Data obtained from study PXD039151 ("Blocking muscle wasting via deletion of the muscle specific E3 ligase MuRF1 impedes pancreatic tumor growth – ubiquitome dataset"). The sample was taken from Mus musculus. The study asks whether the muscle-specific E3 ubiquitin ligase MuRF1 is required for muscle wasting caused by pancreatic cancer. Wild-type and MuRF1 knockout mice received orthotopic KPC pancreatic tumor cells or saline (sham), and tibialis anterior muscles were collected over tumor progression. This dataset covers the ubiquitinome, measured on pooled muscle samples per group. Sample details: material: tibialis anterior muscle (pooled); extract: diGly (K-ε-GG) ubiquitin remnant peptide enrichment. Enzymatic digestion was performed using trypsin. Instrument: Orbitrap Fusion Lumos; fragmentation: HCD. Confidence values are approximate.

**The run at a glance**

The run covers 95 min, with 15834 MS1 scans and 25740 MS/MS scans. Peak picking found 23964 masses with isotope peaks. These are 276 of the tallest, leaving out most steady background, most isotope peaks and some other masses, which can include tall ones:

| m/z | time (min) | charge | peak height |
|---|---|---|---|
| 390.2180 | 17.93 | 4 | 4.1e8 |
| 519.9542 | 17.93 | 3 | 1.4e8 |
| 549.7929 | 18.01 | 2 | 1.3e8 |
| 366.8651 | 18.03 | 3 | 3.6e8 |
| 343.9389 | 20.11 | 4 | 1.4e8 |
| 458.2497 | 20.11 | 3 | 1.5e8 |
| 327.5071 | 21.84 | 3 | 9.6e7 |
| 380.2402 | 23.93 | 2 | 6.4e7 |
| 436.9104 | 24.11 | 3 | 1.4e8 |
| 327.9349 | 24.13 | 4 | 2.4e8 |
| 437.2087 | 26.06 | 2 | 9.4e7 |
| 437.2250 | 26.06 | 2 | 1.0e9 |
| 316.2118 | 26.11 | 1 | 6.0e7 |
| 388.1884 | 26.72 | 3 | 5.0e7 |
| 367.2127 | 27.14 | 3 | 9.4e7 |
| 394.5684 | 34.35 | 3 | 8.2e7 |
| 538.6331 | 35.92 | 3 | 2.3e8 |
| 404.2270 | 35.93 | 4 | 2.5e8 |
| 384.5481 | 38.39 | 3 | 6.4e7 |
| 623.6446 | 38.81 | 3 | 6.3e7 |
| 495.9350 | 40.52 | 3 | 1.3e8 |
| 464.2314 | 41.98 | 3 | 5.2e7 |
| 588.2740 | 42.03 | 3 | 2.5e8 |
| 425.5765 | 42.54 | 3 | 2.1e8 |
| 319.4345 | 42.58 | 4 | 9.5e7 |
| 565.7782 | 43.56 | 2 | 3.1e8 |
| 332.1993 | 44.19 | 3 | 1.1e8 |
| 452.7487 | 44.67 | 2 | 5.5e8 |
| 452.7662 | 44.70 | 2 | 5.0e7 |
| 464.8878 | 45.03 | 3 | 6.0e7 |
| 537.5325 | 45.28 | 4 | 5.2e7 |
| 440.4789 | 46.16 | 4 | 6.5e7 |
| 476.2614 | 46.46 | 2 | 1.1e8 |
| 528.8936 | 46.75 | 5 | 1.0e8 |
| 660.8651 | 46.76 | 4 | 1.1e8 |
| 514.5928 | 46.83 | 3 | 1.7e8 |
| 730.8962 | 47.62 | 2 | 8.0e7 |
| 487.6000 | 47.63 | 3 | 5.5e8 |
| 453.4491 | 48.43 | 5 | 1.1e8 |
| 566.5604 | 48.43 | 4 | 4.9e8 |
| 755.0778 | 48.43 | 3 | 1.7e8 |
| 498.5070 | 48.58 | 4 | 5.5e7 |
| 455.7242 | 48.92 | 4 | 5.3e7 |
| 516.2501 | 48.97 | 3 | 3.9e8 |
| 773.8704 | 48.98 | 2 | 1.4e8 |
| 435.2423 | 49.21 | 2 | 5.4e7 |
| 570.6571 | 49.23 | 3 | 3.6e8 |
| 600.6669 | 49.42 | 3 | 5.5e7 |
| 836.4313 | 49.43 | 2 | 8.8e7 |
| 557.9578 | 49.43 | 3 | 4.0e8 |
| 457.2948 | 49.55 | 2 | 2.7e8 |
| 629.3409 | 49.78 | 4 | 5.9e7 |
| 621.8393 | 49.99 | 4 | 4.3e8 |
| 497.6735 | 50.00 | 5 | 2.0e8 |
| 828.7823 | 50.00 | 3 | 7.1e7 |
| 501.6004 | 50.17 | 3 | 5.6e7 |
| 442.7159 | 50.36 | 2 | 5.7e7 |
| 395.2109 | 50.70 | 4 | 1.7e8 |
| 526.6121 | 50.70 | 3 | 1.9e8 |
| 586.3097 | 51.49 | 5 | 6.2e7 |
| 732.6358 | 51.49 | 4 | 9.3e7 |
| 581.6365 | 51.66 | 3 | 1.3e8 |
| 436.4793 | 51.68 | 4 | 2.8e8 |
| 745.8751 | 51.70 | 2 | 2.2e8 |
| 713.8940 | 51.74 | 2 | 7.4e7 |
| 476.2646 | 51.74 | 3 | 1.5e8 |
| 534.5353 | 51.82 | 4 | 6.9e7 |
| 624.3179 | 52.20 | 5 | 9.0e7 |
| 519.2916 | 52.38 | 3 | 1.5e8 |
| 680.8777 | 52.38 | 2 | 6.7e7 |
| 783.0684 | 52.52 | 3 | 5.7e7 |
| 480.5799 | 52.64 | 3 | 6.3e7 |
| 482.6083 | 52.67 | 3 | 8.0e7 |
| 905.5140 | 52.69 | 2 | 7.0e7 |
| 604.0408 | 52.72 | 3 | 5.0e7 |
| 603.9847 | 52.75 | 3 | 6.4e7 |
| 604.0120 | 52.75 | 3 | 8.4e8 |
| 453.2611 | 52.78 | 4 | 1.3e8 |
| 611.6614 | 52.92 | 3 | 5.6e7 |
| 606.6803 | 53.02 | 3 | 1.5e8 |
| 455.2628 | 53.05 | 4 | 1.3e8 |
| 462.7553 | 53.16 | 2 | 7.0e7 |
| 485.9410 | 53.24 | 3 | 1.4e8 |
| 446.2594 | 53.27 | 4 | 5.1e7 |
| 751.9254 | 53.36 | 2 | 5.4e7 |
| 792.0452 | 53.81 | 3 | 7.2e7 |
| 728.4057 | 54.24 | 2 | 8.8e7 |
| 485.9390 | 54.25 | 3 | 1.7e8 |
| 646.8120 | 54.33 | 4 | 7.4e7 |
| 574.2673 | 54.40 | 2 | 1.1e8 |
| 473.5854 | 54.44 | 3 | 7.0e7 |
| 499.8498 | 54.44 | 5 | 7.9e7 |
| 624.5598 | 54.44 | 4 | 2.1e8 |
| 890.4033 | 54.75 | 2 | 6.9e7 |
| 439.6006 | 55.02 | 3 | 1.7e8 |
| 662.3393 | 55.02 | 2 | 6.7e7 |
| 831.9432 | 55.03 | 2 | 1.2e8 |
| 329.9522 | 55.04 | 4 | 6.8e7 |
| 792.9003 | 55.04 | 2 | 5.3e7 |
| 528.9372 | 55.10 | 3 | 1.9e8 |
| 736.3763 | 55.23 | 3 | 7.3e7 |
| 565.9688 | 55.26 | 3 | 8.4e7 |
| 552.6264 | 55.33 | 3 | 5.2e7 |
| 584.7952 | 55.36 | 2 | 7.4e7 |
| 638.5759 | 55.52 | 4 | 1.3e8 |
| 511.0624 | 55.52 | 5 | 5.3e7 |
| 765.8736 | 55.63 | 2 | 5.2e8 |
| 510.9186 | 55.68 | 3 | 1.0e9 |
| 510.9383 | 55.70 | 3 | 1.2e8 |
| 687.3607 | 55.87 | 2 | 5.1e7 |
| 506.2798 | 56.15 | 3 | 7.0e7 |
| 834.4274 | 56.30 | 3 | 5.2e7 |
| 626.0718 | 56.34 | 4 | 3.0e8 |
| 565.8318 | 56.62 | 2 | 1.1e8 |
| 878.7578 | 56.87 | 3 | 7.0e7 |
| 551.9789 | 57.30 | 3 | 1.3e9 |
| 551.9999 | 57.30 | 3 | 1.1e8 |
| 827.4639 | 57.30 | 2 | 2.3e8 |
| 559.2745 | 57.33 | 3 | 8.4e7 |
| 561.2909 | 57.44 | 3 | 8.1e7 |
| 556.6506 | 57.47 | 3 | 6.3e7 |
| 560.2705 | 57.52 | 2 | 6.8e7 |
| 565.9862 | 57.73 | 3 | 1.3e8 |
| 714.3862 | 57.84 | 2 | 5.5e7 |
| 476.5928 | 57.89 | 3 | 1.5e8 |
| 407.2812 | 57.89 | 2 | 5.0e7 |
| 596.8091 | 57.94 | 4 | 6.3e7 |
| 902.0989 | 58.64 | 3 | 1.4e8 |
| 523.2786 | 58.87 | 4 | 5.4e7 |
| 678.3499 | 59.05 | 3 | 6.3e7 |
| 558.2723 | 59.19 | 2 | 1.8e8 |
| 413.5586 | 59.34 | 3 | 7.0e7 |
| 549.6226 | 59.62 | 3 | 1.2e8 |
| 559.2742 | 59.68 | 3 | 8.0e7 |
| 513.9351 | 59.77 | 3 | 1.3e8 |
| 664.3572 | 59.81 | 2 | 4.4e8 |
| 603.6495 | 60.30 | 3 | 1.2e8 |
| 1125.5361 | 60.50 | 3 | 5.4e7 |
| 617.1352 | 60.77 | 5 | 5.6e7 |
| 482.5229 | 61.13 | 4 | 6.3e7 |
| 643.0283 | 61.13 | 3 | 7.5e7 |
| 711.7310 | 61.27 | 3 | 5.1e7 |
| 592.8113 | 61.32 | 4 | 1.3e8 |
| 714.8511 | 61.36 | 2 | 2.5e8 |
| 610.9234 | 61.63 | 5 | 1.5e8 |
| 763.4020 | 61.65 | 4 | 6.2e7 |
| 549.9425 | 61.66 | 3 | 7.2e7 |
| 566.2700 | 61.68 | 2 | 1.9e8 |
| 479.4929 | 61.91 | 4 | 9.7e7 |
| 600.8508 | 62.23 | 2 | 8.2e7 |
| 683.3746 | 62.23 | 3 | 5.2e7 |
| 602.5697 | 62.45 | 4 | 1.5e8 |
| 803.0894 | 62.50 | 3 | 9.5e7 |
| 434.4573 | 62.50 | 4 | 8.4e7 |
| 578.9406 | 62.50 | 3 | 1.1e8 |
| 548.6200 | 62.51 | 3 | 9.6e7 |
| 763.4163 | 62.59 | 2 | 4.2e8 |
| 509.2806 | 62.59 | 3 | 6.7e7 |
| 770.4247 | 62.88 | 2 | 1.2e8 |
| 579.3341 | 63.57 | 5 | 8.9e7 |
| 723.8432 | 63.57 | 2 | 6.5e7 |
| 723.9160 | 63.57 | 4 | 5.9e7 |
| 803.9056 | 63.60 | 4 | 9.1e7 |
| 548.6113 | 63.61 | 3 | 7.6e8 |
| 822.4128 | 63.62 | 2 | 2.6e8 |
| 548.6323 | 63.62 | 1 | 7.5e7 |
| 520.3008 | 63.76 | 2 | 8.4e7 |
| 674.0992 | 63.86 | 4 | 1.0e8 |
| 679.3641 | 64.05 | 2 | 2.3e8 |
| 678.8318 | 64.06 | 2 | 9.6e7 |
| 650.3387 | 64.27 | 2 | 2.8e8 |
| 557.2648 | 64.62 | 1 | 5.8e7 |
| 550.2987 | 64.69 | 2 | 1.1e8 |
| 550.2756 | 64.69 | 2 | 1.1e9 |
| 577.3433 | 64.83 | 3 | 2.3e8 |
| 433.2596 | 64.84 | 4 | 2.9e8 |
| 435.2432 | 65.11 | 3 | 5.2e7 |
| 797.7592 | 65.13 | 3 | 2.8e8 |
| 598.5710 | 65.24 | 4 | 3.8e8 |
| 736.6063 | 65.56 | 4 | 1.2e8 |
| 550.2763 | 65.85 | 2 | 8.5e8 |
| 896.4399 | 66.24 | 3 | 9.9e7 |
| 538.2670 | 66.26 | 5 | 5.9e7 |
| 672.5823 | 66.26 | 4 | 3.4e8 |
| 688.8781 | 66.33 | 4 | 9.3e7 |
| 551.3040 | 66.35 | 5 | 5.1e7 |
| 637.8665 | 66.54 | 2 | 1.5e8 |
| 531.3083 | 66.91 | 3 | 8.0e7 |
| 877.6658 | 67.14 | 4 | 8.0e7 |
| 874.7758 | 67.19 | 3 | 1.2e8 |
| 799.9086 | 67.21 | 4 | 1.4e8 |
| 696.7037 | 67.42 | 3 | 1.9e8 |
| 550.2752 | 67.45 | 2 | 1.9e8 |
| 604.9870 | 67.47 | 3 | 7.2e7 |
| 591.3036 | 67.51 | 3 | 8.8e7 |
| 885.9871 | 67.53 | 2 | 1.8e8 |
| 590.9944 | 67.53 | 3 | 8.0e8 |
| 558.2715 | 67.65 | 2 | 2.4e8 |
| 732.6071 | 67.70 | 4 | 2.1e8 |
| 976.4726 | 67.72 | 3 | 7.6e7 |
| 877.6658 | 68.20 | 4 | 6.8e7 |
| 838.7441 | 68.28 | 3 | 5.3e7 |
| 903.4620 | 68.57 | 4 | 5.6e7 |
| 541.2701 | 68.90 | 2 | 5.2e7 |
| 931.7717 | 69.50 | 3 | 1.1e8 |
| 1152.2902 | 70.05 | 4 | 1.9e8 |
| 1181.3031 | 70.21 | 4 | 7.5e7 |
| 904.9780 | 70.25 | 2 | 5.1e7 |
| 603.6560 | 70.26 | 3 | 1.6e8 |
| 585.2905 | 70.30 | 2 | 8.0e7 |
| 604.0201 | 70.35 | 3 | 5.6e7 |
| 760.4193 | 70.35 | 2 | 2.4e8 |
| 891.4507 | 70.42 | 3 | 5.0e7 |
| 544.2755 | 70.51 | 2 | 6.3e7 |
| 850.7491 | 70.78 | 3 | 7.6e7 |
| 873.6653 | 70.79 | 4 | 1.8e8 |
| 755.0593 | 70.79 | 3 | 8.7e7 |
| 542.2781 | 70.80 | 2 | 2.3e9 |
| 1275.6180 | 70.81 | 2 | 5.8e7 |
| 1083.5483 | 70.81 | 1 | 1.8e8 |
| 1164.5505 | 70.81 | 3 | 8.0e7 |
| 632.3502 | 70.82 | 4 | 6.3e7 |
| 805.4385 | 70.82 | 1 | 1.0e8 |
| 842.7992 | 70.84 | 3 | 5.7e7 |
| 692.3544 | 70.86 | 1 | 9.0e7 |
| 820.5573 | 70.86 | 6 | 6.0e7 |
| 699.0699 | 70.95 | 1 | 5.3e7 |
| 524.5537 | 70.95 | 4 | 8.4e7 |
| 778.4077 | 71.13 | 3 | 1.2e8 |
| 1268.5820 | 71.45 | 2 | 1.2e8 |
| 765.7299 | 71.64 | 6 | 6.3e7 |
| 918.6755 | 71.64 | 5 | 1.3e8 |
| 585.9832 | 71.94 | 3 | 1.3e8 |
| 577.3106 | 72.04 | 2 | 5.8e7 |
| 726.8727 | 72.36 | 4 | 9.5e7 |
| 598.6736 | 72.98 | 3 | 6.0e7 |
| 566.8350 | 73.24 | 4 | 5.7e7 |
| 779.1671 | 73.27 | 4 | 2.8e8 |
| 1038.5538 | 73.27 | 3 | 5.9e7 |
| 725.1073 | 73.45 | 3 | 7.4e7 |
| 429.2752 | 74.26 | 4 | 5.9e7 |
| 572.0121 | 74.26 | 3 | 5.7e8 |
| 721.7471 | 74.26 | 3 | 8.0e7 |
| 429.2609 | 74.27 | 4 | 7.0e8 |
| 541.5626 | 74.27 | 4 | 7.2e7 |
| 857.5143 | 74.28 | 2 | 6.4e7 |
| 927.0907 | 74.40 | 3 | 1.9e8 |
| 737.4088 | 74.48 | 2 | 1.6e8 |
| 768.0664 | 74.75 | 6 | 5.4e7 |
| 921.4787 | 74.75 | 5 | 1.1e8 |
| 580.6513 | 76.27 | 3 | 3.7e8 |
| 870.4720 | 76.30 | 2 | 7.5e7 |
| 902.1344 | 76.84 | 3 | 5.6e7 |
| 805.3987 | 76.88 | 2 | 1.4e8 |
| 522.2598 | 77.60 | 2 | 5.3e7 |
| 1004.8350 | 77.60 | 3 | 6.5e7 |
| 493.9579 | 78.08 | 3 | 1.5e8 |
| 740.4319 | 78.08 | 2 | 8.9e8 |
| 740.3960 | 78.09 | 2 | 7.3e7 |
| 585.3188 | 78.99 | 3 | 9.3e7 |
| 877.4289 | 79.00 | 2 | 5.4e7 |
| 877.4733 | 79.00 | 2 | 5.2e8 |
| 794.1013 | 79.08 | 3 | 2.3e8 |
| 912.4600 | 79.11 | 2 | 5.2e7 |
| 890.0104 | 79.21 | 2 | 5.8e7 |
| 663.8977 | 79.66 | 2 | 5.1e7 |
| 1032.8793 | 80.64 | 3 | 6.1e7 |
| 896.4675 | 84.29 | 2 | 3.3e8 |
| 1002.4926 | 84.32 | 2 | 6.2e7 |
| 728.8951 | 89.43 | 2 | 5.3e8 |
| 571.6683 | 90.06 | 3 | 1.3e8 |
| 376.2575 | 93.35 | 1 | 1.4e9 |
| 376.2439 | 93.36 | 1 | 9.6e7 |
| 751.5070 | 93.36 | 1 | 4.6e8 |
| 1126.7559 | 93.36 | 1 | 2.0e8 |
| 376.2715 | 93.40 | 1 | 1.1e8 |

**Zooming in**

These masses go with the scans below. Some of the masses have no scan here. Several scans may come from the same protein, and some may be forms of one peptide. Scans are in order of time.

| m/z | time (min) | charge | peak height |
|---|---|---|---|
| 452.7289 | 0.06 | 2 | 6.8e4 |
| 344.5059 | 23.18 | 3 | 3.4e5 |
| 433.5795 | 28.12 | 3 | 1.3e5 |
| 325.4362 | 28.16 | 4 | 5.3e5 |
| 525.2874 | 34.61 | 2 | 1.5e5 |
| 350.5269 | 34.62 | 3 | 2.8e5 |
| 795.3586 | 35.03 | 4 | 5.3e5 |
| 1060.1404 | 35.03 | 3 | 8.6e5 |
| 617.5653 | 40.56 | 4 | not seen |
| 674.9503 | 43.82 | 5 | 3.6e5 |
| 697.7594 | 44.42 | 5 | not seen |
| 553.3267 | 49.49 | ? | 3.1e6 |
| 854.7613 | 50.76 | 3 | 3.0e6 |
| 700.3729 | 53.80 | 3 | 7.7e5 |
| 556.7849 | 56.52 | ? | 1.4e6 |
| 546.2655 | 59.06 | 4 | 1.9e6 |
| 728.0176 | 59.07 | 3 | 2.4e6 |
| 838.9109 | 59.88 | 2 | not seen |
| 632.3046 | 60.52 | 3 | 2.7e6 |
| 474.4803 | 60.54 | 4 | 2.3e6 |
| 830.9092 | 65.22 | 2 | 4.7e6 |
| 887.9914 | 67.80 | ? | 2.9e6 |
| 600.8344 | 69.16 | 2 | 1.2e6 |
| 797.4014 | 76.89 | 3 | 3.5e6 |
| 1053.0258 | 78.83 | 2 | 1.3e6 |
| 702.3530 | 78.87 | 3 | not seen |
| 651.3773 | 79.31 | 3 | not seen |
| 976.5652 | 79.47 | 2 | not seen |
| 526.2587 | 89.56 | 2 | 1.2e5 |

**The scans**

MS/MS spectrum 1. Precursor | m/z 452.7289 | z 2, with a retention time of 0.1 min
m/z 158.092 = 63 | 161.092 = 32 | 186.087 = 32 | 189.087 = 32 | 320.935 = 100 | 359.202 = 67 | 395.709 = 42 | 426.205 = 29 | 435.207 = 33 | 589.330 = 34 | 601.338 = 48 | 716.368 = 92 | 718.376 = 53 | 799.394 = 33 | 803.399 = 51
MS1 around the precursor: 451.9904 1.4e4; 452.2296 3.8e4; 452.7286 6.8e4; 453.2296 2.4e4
Suggested sequence: TSDK[GG]SPR (99%)
From: Synaptophysin-like protein 2 (Sypl2, O89104)
Peak annotations: y1-NH3 158.092, a2 161.092, b2 189.087, y3 359.202, y4 601.338, y5 716.368, y6 803.399

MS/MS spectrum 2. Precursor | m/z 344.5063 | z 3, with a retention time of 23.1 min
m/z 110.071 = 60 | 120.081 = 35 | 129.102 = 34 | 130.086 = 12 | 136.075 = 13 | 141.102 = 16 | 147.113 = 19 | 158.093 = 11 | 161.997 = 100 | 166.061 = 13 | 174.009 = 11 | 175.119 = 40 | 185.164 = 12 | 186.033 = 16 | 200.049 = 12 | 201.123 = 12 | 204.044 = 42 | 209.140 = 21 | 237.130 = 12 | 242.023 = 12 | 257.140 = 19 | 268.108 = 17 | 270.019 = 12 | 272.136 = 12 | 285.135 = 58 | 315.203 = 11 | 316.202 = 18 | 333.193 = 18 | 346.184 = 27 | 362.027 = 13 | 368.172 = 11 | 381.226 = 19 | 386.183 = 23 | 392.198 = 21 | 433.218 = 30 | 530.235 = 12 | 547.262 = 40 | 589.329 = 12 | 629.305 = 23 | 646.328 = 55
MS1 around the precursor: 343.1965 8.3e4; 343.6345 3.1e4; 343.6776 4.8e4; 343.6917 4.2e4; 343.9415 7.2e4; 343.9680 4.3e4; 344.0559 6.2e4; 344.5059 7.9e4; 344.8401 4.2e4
Suggested sequence: TFHVNSGNR (99%)
From: Pregnancy zone protein (Pzp, Q61838)
Peak annotations: H immonium 110.071, F immonium 120.081, y1-NH3 158.093, y1 175.119, internal-FH-CO 257.140, y2-NH3 272.136, internal-FH 285.135, y3 346.184, b3-H2O 368.172, b3 386.183, y7^2 392.198, y4 433.218, y5-NH3 530.235, y5 547.262, y6-NH3 629.305, y6 646.328

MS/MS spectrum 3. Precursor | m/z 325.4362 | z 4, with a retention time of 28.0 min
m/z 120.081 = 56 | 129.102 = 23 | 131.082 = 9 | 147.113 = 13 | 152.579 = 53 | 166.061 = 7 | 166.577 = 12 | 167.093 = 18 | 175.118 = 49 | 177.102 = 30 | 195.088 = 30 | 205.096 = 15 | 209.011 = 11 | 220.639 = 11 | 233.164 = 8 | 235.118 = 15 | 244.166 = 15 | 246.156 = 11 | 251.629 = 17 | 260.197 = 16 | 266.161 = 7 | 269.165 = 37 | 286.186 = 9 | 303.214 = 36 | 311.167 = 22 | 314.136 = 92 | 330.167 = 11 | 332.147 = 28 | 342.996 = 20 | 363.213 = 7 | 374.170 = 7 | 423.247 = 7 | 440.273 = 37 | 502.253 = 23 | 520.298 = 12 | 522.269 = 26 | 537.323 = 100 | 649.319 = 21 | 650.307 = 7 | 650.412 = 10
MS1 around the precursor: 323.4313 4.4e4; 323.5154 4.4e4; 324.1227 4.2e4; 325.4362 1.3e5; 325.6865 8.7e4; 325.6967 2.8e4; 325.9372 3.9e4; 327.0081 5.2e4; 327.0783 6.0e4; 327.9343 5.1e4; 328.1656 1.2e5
Suggested sequence: HGHLGFLPHKR (99%)
From: Large ribosomal subunit protein uL3-like (Rpl3l, E9PWZ3)
Peak annotations: F immonium 120.081, b3^2 166.577, a2 167.093, y1 175.118, internal-GF-CO 177.102, b2 195.088, internal-GF 205.096, y3^2 220.639, internal-PH 235.118, b5^2 251.629, internal-HK 266.161, y4^2 269.165, y2-NH3 286.186, y2 303.214, b3-H2O 314.136, b3 332.147, internal-PHK 363.213, y3-NH3 423.247, y3 440.273, b5 502.253, y4-NH3 520.298, y4 537.323, b6 649.319, y5 650.412

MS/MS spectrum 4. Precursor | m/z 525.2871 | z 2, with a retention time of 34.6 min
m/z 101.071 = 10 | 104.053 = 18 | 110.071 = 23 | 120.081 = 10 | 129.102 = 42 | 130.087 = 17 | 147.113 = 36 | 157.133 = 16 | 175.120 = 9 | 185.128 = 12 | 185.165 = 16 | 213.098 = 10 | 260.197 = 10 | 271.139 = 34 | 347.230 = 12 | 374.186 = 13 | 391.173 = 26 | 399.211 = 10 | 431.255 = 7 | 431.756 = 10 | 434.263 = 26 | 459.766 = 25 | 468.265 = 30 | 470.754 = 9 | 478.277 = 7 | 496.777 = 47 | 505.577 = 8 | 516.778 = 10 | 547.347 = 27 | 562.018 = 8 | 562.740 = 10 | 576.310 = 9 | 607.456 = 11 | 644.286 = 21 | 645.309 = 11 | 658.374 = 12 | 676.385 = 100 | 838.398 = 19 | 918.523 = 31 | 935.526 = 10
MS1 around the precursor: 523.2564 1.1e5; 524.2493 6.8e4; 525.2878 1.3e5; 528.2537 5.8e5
Suggested sequence: MK[GG]ELSSLK (99%)
From: ATP-binding cassette sub-family C member 9 (Abcc9, P70170)
Peak annotations: M immonium 104.053, y1-H2O 129.102, y1-NH3 130.087, y1 147.113, y2 260.197, y3 347.230, b2 374.186, y4 434.263, y7^2 459.766, precursor-NH3^2 516.778, y5 547.347, y6-H2O 658.374, y6 676.385, y7 918.523

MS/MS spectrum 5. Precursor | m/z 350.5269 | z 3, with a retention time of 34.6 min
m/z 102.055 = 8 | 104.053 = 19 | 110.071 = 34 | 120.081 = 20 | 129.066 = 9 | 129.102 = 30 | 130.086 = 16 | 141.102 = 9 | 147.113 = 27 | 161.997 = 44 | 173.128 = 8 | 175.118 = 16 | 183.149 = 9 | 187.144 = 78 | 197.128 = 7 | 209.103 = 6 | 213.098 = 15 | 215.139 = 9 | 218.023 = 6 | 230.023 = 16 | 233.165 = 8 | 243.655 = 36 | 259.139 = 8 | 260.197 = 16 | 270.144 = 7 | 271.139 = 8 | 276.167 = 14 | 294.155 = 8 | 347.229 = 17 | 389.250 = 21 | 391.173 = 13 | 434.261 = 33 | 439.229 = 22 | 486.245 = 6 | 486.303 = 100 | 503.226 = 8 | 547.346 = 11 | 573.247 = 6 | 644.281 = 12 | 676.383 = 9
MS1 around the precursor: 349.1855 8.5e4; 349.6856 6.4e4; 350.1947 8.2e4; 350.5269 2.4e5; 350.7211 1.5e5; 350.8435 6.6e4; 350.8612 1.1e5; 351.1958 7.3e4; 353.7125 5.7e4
The same neutral mass as scan 4, at another charge and at about the same time. Shared peaks include that scan's y1, y2, y3, y4, y5 and y6.
Suggested sequence: MK[GG]ELSSLK (99%)
From: ATP-binding cassette sub-family C member 9 (Abcc9, P70170)
Peak annotations: E immonium 102.055, M immonium 104.053, y1-H2O 129.102, y1-NH3 130.086, y1 147.113, y2 260.197, y3 347.229, y4 434.261, b3 503.226, y5 547.346, y6 676.383

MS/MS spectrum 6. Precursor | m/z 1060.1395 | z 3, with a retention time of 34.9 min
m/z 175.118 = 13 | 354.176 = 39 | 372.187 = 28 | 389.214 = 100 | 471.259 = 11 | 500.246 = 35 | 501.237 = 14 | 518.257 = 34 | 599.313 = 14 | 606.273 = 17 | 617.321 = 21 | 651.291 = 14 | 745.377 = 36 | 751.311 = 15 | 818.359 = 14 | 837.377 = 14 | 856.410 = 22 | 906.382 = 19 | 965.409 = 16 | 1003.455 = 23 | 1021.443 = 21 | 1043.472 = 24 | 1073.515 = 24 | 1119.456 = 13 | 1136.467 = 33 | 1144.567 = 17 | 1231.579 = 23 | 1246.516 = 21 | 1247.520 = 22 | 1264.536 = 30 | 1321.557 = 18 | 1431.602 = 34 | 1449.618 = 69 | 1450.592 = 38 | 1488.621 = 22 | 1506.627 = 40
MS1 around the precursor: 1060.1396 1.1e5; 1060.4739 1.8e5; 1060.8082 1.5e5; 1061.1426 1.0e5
Suggested sequence: ETPWHGQGQDQGQGPSQESAAEQGAVEK[GG]Q (99%)
From: Synaptophysin-like protein 2 (Sypl2, O89104)
Peak annotations: y2-NH3 372.187, y2 389.214, y3-H2O 500.246, y3-NH3 501.237, y3 518.257, y4-H2O 599.313, internal-PWHGQ 606.273, y4 617.321, b5 651.291, y6 745.377, b7-H2O 818.359, y7-NH3 856.410, b18-H2O^2 965.409, b9-H2O 1003.455, b9 1021.443, y9 1073.515, b10-NH3 1119.456, b10 1136.467, y10 1144.567, y11 1231.579, b11-H2O 1246.516, b11-NH3 1247.520, b11 1264.536, b12 1321.557, b13-H2O 1431.602, b13 1449.618, b14-H2O 1488.621, b14 1506.627

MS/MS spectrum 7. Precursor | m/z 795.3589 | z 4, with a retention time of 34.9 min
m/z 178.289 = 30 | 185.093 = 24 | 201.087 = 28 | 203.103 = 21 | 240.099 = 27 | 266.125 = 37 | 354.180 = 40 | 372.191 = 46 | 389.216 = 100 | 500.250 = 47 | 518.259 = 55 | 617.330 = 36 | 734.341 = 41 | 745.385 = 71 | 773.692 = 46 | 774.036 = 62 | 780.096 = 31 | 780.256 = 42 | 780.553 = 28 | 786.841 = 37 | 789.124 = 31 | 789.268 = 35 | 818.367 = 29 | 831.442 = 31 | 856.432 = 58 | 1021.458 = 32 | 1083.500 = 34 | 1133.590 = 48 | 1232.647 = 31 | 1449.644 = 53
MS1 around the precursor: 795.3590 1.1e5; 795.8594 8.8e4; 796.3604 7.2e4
Same neutral mass as scan 6, at another charge and at about the same time. The peaks in common include that scan's b9, b13, y2, y3, y4 and y6.
Suggested sequence: ETPWHGQGQDQGQGPSQESAAEQGAVEK[GG]Q (60%)
From: Synaptophysin-like protein 2 (Sypl2, O89104), if the peptide is right
Peak annotations: internal-PS 185.093, internal-AE 201.087, a2 203.103, y2-NH3 372.191, y2 389.216, y3-H2O 500.250, y3 518.259, y4 617.330, y6 745.385, b7-H2O 818.367, y7-NH3 856.432, b9 1021.458, b13 1449.644

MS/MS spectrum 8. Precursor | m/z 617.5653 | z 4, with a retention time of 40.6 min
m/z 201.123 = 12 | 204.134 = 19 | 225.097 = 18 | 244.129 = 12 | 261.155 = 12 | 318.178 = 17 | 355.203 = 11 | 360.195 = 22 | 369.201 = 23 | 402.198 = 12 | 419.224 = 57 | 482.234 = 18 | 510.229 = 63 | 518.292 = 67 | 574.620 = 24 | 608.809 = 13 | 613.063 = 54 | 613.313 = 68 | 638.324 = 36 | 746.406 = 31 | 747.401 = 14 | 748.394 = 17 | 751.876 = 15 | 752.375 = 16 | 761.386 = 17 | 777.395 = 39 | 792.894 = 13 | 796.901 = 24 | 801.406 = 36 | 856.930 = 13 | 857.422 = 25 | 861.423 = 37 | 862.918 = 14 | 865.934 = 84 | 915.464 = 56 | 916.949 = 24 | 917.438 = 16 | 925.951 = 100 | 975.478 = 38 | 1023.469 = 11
Suggested sequence: HSEGVKVEVVRDGEAEEVVTNGK (99%)
From: Protein-arginine deiminase type-2 (Padi2, Q08642)
Peak annotations: internal-VT 201.123, y2 204.134, b2 225.097, y3 318.178, b7-H2O^2 360.195, b7^2 369.201, y4-NH3 402.198, y4 419.224, a5 482.234, b5 510.229, y5 518.292, b16^3 574.620, precursor-H2O^4 613.063, precursor-NH3^4 613.313, b6 638.324, y7 746.406, y21^3 748.394, y14^2 751.876, b14-H2O^2 752.375, b14^2 761.386, y22^3 777.395, y15-NH3^2 792.894, b15^2 796.901, y15^2 801.406, y16-H2O^2 856.930, b16^2 861.423, y16^2 865.934, y17^2 915.464, b17-H2O^2 916.949, b17-NH3^2 917.438, b17^2 925.951, b18^2 975.478

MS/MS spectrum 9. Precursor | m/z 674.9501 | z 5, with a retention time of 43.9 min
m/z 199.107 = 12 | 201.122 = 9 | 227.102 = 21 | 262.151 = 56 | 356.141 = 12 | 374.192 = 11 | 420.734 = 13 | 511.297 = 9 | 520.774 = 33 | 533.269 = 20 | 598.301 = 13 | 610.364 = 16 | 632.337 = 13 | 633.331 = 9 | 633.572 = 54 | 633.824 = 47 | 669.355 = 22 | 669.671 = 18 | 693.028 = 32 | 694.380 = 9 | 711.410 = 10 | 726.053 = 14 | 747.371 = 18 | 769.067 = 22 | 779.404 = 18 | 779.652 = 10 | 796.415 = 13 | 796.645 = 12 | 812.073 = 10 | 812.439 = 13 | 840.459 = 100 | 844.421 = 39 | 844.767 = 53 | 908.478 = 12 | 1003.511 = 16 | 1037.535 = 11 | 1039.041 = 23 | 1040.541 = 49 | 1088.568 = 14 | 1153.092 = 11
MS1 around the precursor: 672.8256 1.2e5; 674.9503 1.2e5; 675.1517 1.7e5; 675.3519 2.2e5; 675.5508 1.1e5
Suggested sequence: KRPEVTEPEEVASEEK[GG]LHKPPVDVGVDSR (60%); else KRPEVTEPEEVASEEKLHK[GG]PPVDVGVDSR (40%)
The peaks do not settle the modification site.
From: Monocarboxylate transporter 4 (Slc16a3, P57787)
Peak annotations (best match): internal-PE-CO 199.107, internal-VT 201.122, internal-PE 227.102, y2 262.151, y7^2 374.192, b7^2 420.734, b4 511.297, y10^2 520.774, y5 533.269, b10^2 598.301, b5 610.364, y6 632.337, y17^3 669.355, y18^3 693.028, b6-NH3 694.380, b6 711.410, y19^3 726.053, y7 747.371, y20^3 769.067, y21^3 812.073, b7 840.459, y22^3 844.421, y17^2 1003.511, y18^2 1039.041, y10 1040.541, y19^2 1088.568, y20^2 1153.092

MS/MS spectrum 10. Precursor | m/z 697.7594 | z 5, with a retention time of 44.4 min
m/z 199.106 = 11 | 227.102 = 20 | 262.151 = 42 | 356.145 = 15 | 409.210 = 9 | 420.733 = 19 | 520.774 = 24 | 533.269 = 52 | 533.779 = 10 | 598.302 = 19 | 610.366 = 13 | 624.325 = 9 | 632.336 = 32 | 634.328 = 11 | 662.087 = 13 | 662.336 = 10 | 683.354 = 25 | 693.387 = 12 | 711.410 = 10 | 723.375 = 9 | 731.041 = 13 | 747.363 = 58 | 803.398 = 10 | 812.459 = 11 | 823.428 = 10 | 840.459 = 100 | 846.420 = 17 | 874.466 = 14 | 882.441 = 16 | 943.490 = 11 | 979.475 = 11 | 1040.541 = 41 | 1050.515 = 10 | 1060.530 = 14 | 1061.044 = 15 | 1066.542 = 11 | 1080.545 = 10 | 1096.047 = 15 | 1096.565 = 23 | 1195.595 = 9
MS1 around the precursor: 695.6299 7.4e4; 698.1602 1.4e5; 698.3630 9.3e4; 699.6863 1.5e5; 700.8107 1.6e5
Suggested sequence: KRPEVTEPEEVASEEK[GG]LHK[GG]PPVDVGVDSR (85%)
From: Monocarboxylate transporter 4 (Slc16a3, P57787)
Peak annotations: internal-PE-CO 199.106, internal-PE 227.102, y2 262.151, internal-EPE 356.145, internal-PPVD 409.210, b7^2 420.733, y10^2 520.774, y5 533.269, b9^2 533.779, b10^2 598.302, b5 610.366, y6 632.336, b12^2 683.354, b6 711.410, y18^3 731.041, y7 747.363, a7 812.459, b7-NH3 823.428, b7 840.459, y8 846.420, y22^3 882.441, y9 943.490, y10 1040.541, y17^2 1060.530, b9 1066.542, y18^2 1096.047, b10 1195.595

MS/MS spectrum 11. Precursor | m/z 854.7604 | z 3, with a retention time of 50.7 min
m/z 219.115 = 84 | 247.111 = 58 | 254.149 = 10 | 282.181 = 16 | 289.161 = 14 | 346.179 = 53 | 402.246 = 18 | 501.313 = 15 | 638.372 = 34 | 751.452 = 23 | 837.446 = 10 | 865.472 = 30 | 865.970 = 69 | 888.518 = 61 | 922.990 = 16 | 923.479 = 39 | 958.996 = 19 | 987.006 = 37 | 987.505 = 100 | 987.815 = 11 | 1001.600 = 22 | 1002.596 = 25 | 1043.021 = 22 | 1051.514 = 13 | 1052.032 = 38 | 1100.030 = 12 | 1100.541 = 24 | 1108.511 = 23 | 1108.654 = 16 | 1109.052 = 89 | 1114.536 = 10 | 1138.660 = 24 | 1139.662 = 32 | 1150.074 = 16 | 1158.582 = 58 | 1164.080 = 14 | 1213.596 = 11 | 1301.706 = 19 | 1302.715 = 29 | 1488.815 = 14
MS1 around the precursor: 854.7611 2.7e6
Suggested sequence: M[Oxidation]VVNEGADGGQ[Deamidated]SVYHIHLHVLGGR (55%)
From: Adenosine 5'-monophosphoramidase HINT1 (Hint1, P70349), if the peptide is right
Peak annotations: a2 219.115, b2 247.111, b3-CH4SO 282.181, y3 289.161, b3 346.179, y4 402.246, y5 501.313, y6 638.372, y7 751.452, y15^2 837.446, y16^2 865.970, y8 888.518, y17^2 923.479, y18^2 958.996, y19^2 987.505, y9 1001.600, y9 iso1 1002.596, y20-H2O^2 1043.021, y20^2 1052.032, y21-H2O^2 1100.030, y21-NH3^2 1100.541, y21^2 1109.052, y10 1138.660, y10 iso1 1139.662, y22-NH3^2 1150.074, y22^2 1158.582, y11 1301.706, y11 iso1 1302.715

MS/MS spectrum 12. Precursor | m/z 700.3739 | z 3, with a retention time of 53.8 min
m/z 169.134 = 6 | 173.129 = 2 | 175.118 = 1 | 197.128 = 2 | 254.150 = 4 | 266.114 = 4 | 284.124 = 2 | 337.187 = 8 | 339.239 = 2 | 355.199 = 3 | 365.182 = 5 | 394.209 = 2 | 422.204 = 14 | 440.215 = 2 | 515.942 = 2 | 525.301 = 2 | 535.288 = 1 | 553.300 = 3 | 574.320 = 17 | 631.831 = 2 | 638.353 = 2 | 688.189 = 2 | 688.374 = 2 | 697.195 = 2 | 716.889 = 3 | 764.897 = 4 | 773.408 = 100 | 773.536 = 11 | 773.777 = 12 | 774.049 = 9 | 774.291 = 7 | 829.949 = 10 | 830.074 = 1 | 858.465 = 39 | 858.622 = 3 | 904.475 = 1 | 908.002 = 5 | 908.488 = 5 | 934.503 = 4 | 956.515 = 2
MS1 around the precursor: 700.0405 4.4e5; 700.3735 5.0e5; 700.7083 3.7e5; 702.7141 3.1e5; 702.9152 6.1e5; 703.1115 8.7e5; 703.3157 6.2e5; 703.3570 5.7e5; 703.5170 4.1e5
Suggested sequence: not identified

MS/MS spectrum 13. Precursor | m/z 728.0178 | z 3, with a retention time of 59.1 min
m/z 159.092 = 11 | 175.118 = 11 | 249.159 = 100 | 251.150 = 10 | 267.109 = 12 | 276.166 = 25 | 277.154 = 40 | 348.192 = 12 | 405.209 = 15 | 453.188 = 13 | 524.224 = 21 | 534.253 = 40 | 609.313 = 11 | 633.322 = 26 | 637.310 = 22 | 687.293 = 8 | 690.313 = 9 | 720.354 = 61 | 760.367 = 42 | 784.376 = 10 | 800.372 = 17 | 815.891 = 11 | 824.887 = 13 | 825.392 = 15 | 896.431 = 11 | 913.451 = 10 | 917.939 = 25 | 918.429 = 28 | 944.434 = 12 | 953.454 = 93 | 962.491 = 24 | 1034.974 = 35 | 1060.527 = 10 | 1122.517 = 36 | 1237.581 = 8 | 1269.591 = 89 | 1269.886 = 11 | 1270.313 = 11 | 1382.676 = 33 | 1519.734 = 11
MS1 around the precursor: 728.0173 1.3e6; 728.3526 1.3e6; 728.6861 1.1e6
Suggested sequence: LYAWEHIFC[Carbamidomethyl]K[GG]SVEETR (99%)
From: ATP-binding cassette sub-family C member 9 (Abcc9, P70170)
Peak annotations: W immonium 159.092, y1 175.118, a2 249.159, internal-HI 251.150, internal-EH 267.109, y2 276.166, b2 277.154, b3 348.192, y3 405.209, internal-WEH 453.188, internal-AWEH 524.224, y4 534.253, y5 633.322, y6 720.354, y11^2 760.367, b6 800.372, b12-H2O^2 815.891, b7 913.451, y13^2 917.939, y14-H2O^2 944.434, y14^2 953.454, y7 962.491, y15^2 1034.974, b8 1060.527, y8 1122.517, y9 1269.591, y10 1382.676, y11 1519.734

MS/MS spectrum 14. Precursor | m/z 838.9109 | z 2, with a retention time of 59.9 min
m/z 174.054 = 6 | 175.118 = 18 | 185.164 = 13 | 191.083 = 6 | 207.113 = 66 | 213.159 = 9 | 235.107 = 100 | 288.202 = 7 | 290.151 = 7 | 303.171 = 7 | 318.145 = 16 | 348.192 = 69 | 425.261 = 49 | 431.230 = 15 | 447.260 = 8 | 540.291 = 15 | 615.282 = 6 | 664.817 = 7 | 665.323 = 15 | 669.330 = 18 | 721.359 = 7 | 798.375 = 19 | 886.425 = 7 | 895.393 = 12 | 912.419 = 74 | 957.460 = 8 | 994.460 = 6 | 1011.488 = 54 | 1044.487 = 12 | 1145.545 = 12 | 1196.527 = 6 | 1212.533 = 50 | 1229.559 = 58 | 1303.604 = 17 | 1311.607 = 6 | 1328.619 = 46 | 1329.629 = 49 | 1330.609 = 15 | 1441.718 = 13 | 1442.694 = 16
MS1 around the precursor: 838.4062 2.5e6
Suggested sequence: LLM[Oxidation]ASTSAC[Carbamidomethyl]YQLFR (90%)
From: Protein-arginine deiminase type-2 (Padi2, Q08642)
Peak annotations: y1 175.118, y6 886.425, y7 957.460, y8 1044.487, y9 1145.545, y11 1303.604

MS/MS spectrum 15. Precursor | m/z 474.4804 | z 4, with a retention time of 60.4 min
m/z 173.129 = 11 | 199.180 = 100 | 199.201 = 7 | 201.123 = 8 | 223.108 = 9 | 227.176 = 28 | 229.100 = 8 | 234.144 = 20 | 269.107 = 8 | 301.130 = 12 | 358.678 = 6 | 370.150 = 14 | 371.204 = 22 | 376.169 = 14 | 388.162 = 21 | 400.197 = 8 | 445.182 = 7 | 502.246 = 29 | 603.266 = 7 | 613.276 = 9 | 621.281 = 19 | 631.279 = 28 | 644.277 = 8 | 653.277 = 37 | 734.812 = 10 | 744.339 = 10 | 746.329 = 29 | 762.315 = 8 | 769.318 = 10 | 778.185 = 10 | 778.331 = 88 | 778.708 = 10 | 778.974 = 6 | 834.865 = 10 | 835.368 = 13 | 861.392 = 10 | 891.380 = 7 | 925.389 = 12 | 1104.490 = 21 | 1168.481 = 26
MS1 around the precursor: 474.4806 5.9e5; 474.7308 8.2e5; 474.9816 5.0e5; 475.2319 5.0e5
Suggested sequence: LLLSYHGWM[Oxidation]FEMHSK (99%)
From: Carnitine O-palmitoyltransferase 1, muscle isoform (Cpt1b, Q924X2)
Peak annotations: internal-LS-CO 173.129, a2 199.180, internal-LS 201.123, b2 227.176, y2 234.144, internal-MH 269.107, internal-YH 301.130, internal-SYH-H2O 370.150, y3 371.204, internal-SYH 388.162, internal-SYHG 445.182, y4 502.246, y5-H2O 613.276, y10-CH4SO^2 621.281, y5 631.279, y10-H2O^2 644.277, y10^2 653.277, y11^2 734.812, y12-CH4SO^2 746.329, y12-H2O^2 769.318, y12^2 778.331, y13^2 834.865, y13^2 iso1 835.368, y7-CH4SO 861.392, y7 925.389, y9-CH4SO 1104.490, y9 1168.481

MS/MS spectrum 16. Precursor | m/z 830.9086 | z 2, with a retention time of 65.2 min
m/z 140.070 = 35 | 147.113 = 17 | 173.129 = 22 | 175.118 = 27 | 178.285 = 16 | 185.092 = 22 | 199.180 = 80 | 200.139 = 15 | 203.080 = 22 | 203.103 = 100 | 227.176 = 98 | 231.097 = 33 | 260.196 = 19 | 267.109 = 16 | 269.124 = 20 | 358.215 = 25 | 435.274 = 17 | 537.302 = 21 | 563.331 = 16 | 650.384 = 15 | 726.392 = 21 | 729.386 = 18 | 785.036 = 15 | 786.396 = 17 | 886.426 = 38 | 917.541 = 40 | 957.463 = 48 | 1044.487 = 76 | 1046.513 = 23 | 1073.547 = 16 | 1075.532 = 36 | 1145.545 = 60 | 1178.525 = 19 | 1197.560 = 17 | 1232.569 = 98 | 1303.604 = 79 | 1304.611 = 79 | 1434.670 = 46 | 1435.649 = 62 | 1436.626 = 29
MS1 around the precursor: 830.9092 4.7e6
Against scan 14, this peptide measures about 16.00 Da lighter. Recurring here: scan 14's y1, y6, y7, y8, y9 and y11.
Suggested sequence: LLMASTSAC[Carbamidomethyl]YQLFR (90%)
From: Protein-arginine deiminase type-2 (Padi2, Q08642)
Peak annotations: y1 175.118, a2 199.180, b2 227.176, b3 358.215, y3 435.274, y4 563.331, y5 726.392, y6 886.426, y7 957.463, y8 1044.487, y9 1145.545, y10 1232.569, y11 1303.604, y11 iso1 1304.611, y12 1434.670

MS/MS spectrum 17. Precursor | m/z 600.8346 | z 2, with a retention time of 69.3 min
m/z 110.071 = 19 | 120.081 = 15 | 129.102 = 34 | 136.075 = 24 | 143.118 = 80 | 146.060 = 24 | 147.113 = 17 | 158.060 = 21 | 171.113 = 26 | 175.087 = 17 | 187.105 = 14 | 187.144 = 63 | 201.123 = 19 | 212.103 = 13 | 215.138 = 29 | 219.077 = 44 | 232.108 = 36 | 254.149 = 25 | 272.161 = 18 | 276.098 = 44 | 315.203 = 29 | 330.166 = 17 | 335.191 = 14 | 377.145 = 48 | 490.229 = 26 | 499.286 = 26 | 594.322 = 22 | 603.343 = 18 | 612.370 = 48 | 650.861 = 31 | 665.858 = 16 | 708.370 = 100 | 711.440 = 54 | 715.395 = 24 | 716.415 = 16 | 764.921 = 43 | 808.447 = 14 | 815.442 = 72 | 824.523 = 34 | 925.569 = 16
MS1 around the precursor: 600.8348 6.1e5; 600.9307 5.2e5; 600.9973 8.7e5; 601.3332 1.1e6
Suggested sequence: no reliable match

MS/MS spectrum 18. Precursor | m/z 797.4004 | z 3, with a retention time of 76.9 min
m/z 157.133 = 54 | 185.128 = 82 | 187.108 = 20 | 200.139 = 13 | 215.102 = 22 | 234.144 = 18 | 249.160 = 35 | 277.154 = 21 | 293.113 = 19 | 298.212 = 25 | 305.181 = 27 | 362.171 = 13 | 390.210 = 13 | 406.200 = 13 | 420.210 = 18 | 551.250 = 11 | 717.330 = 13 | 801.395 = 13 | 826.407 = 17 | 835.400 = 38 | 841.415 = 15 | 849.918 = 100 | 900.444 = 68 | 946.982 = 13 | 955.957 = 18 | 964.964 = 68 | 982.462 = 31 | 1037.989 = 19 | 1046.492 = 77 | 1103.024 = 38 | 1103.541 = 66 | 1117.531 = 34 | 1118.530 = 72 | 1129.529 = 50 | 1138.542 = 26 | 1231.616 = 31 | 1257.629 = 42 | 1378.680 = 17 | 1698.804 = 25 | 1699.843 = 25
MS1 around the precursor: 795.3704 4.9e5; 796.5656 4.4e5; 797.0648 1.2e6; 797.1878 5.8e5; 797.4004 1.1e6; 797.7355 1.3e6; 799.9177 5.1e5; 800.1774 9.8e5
Suggested sequence: no confident match

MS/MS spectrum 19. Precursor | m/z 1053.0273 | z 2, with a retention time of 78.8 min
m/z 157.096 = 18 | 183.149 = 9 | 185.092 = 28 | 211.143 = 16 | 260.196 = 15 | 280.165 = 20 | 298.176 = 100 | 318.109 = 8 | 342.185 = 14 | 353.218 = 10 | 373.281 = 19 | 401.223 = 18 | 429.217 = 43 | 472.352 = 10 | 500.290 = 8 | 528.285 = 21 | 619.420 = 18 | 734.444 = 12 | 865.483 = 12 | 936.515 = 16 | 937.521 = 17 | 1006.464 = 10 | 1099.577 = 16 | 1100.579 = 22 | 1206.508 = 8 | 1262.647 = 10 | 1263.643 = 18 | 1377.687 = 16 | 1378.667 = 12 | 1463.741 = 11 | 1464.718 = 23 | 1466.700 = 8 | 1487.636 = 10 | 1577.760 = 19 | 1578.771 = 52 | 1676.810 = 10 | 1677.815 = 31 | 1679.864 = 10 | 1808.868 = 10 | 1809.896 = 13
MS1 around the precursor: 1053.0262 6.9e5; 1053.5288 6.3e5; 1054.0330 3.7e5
Suggested sequence: SPLMVNSNYYAMDFVLIK (99%)
From: Carnitine O-palmitoyltransferase 1, muscle isoform (Cpt1b, Q924X2)
Peak annotations: a2 157.096, internal-PL-CO 183.149, b2 185.092, internal-PL 211.143, y2 260.196, b3-H2O 280.165, b3 298.176, internal-AMD 318.109, internal-PLM 342.185, y3 373.281, a4 401.223, b4 429.217, y4 472.352, a5 500.290, b5 528.285, y5 619.420, y6 734.444, y7 865.483, y8 936.515, y8 iso1 937.521, b9 1006.464, y9 1099.577, y10 1262.647, y12 1463.741, y13 1577.760, y14 1676.810

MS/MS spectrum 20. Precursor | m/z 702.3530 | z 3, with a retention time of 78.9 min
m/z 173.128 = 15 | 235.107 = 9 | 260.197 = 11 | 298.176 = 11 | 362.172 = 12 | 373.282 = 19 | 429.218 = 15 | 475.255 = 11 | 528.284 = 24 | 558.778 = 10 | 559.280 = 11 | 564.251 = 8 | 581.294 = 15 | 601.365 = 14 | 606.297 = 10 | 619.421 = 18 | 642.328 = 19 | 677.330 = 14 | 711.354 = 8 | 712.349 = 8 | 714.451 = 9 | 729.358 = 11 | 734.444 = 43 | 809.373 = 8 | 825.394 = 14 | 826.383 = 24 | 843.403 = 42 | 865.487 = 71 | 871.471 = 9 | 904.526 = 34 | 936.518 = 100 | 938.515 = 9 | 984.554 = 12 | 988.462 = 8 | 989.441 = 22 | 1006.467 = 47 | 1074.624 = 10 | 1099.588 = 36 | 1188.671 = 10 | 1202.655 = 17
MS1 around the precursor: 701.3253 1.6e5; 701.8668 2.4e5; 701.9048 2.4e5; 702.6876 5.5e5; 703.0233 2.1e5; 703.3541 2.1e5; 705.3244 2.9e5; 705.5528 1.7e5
The same neutral mass as scan 19, in a different charge state and at about the same time. Shared peaks include scan 19's b9, y2, y3, y5, y6, y7, y8 and y9.
Suggested sequence: SPLMVNSNYYAMDFVLIK (95%)
From: Carnitine O-palmitoyltransferase 1, muscle isoform (Cpt1b, Q924X2)
Peak annotations: internal-YA 235.107, y2 260.197, b3 298.176, internal-DFV 362.172, y3 373.282, b4 429.218, internal-DFVL 475.255, b5 528.284, y5 619.421, b6 642.328, b7-H2O 711.354, b7 729.358, y6 734.444, b8-H2O 825.394, b8-NH3 826.383, b8 843.403, y7 865.487, y8 936.518, b9-H2O 988.462, b9-NH3 989.441, b9 1006.467, y9 1099.588

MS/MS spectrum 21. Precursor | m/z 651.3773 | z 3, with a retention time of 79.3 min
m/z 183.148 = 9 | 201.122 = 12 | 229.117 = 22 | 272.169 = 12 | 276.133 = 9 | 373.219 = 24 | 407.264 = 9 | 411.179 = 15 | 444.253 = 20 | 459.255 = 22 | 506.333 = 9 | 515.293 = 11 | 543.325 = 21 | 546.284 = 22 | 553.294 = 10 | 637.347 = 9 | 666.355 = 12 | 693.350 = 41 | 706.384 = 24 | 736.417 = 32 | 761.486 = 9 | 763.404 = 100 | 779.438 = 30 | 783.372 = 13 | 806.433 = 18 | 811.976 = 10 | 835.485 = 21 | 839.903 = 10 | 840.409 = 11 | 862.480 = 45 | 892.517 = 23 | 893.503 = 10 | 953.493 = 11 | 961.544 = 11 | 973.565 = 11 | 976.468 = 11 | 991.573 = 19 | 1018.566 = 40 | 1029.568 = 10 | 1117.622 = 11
Suggested sequence: VETPPLVVVGVVGYVATPR (99%)
From: Large ribosomal subunit protein uL3-like (Rpl3l, E9PWZ3)
Peak annotations: a2 201.122, b2 229.117, y2 272.169, y3 373.219, internal-PPLV 407.264, y4 444.253, internal-PPLVV 506.333, y5 543.325, b6 637.347, y6 706.384, b7 736.417, y7 763.404, y16^2 811.976, b8 835.485, y8 862.480, y9 961.544, b10-H2O 973.565, b10 991.573, y10 1018.566, y11 1117.622

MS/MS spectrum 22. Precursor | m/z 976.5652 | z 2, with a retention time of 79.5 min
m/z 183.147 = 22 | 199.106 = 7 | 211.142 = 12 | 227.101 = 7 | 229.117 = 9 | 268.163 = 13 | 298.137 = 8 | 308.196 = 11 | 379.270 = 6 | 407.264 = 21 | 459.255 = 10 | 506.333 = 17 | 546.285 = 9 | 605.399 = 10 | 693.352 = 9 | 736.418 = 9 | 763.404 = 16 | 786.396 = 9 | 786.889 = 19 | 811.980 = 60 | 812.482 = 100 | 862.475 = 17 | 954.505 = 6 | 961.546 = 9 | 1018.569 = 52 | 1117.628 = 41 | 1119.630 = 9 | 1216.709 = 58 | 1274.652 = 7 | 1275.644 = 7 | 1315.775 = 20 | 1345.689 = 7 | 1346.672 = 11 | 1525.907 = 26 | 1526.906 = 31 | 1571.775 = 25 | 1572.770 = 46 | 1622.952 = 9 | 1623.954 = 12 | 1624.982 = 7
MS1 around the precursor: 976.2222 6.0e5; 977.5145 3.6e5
The same neutral mass as scan 21, at another charge and at about the same time. Recurring here: that scan's b2, b7, y7, y8, y9, y10, y11 and y16^2.
Suggested sequence: VETPPLVVVGVVGYVATPR (99%)
From: Large ribosomal subunit protein uL3-like (Rpl3l, E9PWZ3)
Peak annotations: internal-PL-CO 183.147, internal-TP 199.106, internal-PL 211.142, b2 229.117, internal-PPL 308.196, internal-PPLV 407.264, internal-PPLVV 506.333, internal-PPLVVV 605.399, b7 736.418, y7 763.404, y16^2 811.980, y16^2 iso1 812.482, y8 862.475, y9 961.546, y10 1018.569, y11 1117.628, y12 1216.709, y13 1315.775, y15 1525.907, y15 iso1 1526.906, y16 1622.952, y16 iso1 1623.954

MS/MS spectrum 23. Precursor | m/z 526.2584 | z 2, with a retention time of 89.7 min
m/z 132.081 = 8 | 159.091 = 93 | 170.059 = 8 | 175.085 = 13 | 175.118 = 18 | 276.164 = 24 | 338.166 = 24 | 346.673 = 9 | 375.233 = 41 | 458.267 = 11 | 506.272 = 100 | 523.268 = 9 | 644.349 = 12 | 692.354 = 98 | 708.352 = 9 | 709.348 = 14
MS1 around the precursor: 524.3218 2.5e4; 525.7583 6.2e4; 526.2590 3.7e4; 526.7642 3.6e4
Suggested sequence: [Acetyl]-MVSWMISR (95%)
From: Receptor expression-enhancing protein 3 (Reep3, Q99KK1)
Peak annotations: W immonium 159.091, y1 175.118, y5-NH3^2 338.166, y3 375.233, y4 506.272, y5 692.354

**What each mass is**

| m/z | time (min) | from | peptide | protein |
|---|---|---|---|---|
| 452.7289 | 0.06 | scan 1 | TSDK[GG]SPR | Sypl2 |
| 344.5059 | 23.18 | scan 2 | TFHVNSGNR | Pzp |
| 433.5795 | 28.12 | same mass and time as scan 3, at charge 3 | HGHLGFLPHKR | Rpl3l |
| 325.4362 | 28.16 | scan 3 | HGHLGFLPHKR | Rpl3l |
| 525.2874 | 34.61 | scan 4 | MK[GG]ELSSLK | Abcc9 |
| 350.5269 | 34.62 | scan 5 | MK[GG]ELSSLK | Abcc9 |
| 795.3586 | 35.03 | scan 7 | ETPWHGQGQDQGQGPSQESAAEQGAVEK[GG]Q (uncertain) | Sypl2, if the peptide is right |
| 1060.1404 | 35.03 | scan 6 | ETPWHGQGQDQGQGPSQESAAEQGAVEK[GG]Q | Sypl2 |
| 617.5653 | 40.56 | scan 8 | HSEGVKVEVVRDGEAEEVVTNGK | Padi2 |
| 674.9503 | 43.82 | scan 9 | KRPEVTEPEEVASEEK[GG]LHKPPVDVGVDSR (site uncertain) | Slc16a3 |
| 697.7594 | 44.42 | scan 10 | KRPEVTEPEEVASEEK[GG]LHK[GG]PPVDVGVDSR | Slc16a3 |
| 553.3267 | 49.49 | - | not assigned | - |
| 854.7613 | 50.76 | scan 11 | M[Oxidation]VVNEGADGGQ[Deamidated]SVYHIHLHVLGGR (uncertain) | Hint1, if the peptide is right |
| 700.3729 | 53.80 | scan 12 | not assigned | - |
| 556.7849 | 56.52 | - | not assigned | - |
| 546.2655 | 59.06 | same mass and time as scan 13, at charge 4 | LYAWEHIFC[Carbamidomethyl]K[GG]SVEETR | Abcc9 |
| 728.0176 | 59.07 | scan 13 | LYAWEHIFC[Carbamidomethyl]K[GG]SVEETR | Abcc9 |
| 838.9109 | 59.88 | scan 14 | LLM[Oxidation]ASTSAC[Carbamidomethyl]YQLFR | Padi2 |
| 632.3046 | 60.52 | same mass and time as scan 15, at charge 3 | LLLSYHGWM[Oxidation]FEMHSK | Cpt1b |
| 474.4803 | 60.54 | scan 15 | LLLSYHGWM[Oxidation]FEMHSK | Cpt1b |
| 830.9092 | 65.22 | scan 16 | LLMASTSAC[Carbamidomethyl]YQLFR | Padi2 |
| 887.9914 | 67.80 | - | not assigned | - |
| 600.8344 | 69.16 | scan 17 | not assigned | - |
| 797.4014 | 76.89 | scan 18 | not assigned | - |
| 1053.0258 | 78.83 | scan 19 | SPLMVNSNYYAMDFVLIK | Cpt1b |
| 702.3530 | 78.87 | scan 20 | SPLMVNSNYYAMDFVLIK | Cpt1b |
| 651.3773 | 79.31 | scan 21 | VETPPLVVVGVVGYVATPR | Rpl3l |
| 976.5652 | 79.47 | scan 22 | VETPPLVVVGVVGYVATPR | Rpl3l |
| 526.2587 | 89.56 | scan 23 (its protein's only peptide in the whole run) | [Acetyl]-MVSWMISR | Reep3 (rests on one peptide) |

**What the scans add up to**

- Scans 1 and 6: 2 peptides of Synaptophysin-like protein 2 (Sypl2, O89104). These scans cover residues 10-16 and 236-264 of its 264 residues. Scan 7 may belong here too.
- Scans 3, 21 and 22: 2 peptides of Large ribosomal subunit protein uL3-like (Rpl3l, E9PWZ3). These scans cover residues 11-21 and 79-97 of its 407 residues.
- Scans 4, 5 and 13: 2 peptides of ATP-binding cassette sub-family C member 9 (Abcc9, P70170). These scans cover residues 505-528 of its 1546 residues.
- Scans 8, 14 and 16: 2 peptides of Protein-arginine deiminase type-2 (Padi2, Q08642). These scans cover residues 52-74 and 497-510 of its 673 residues.
- Scans 15, 19 and 20: 2 peptides of Carnitine O-palmitoyltransferase 1, muscle isoform (Cpt1b, Q924X2). These scans cover residues 130-144 and 248-265 of its 772 residues.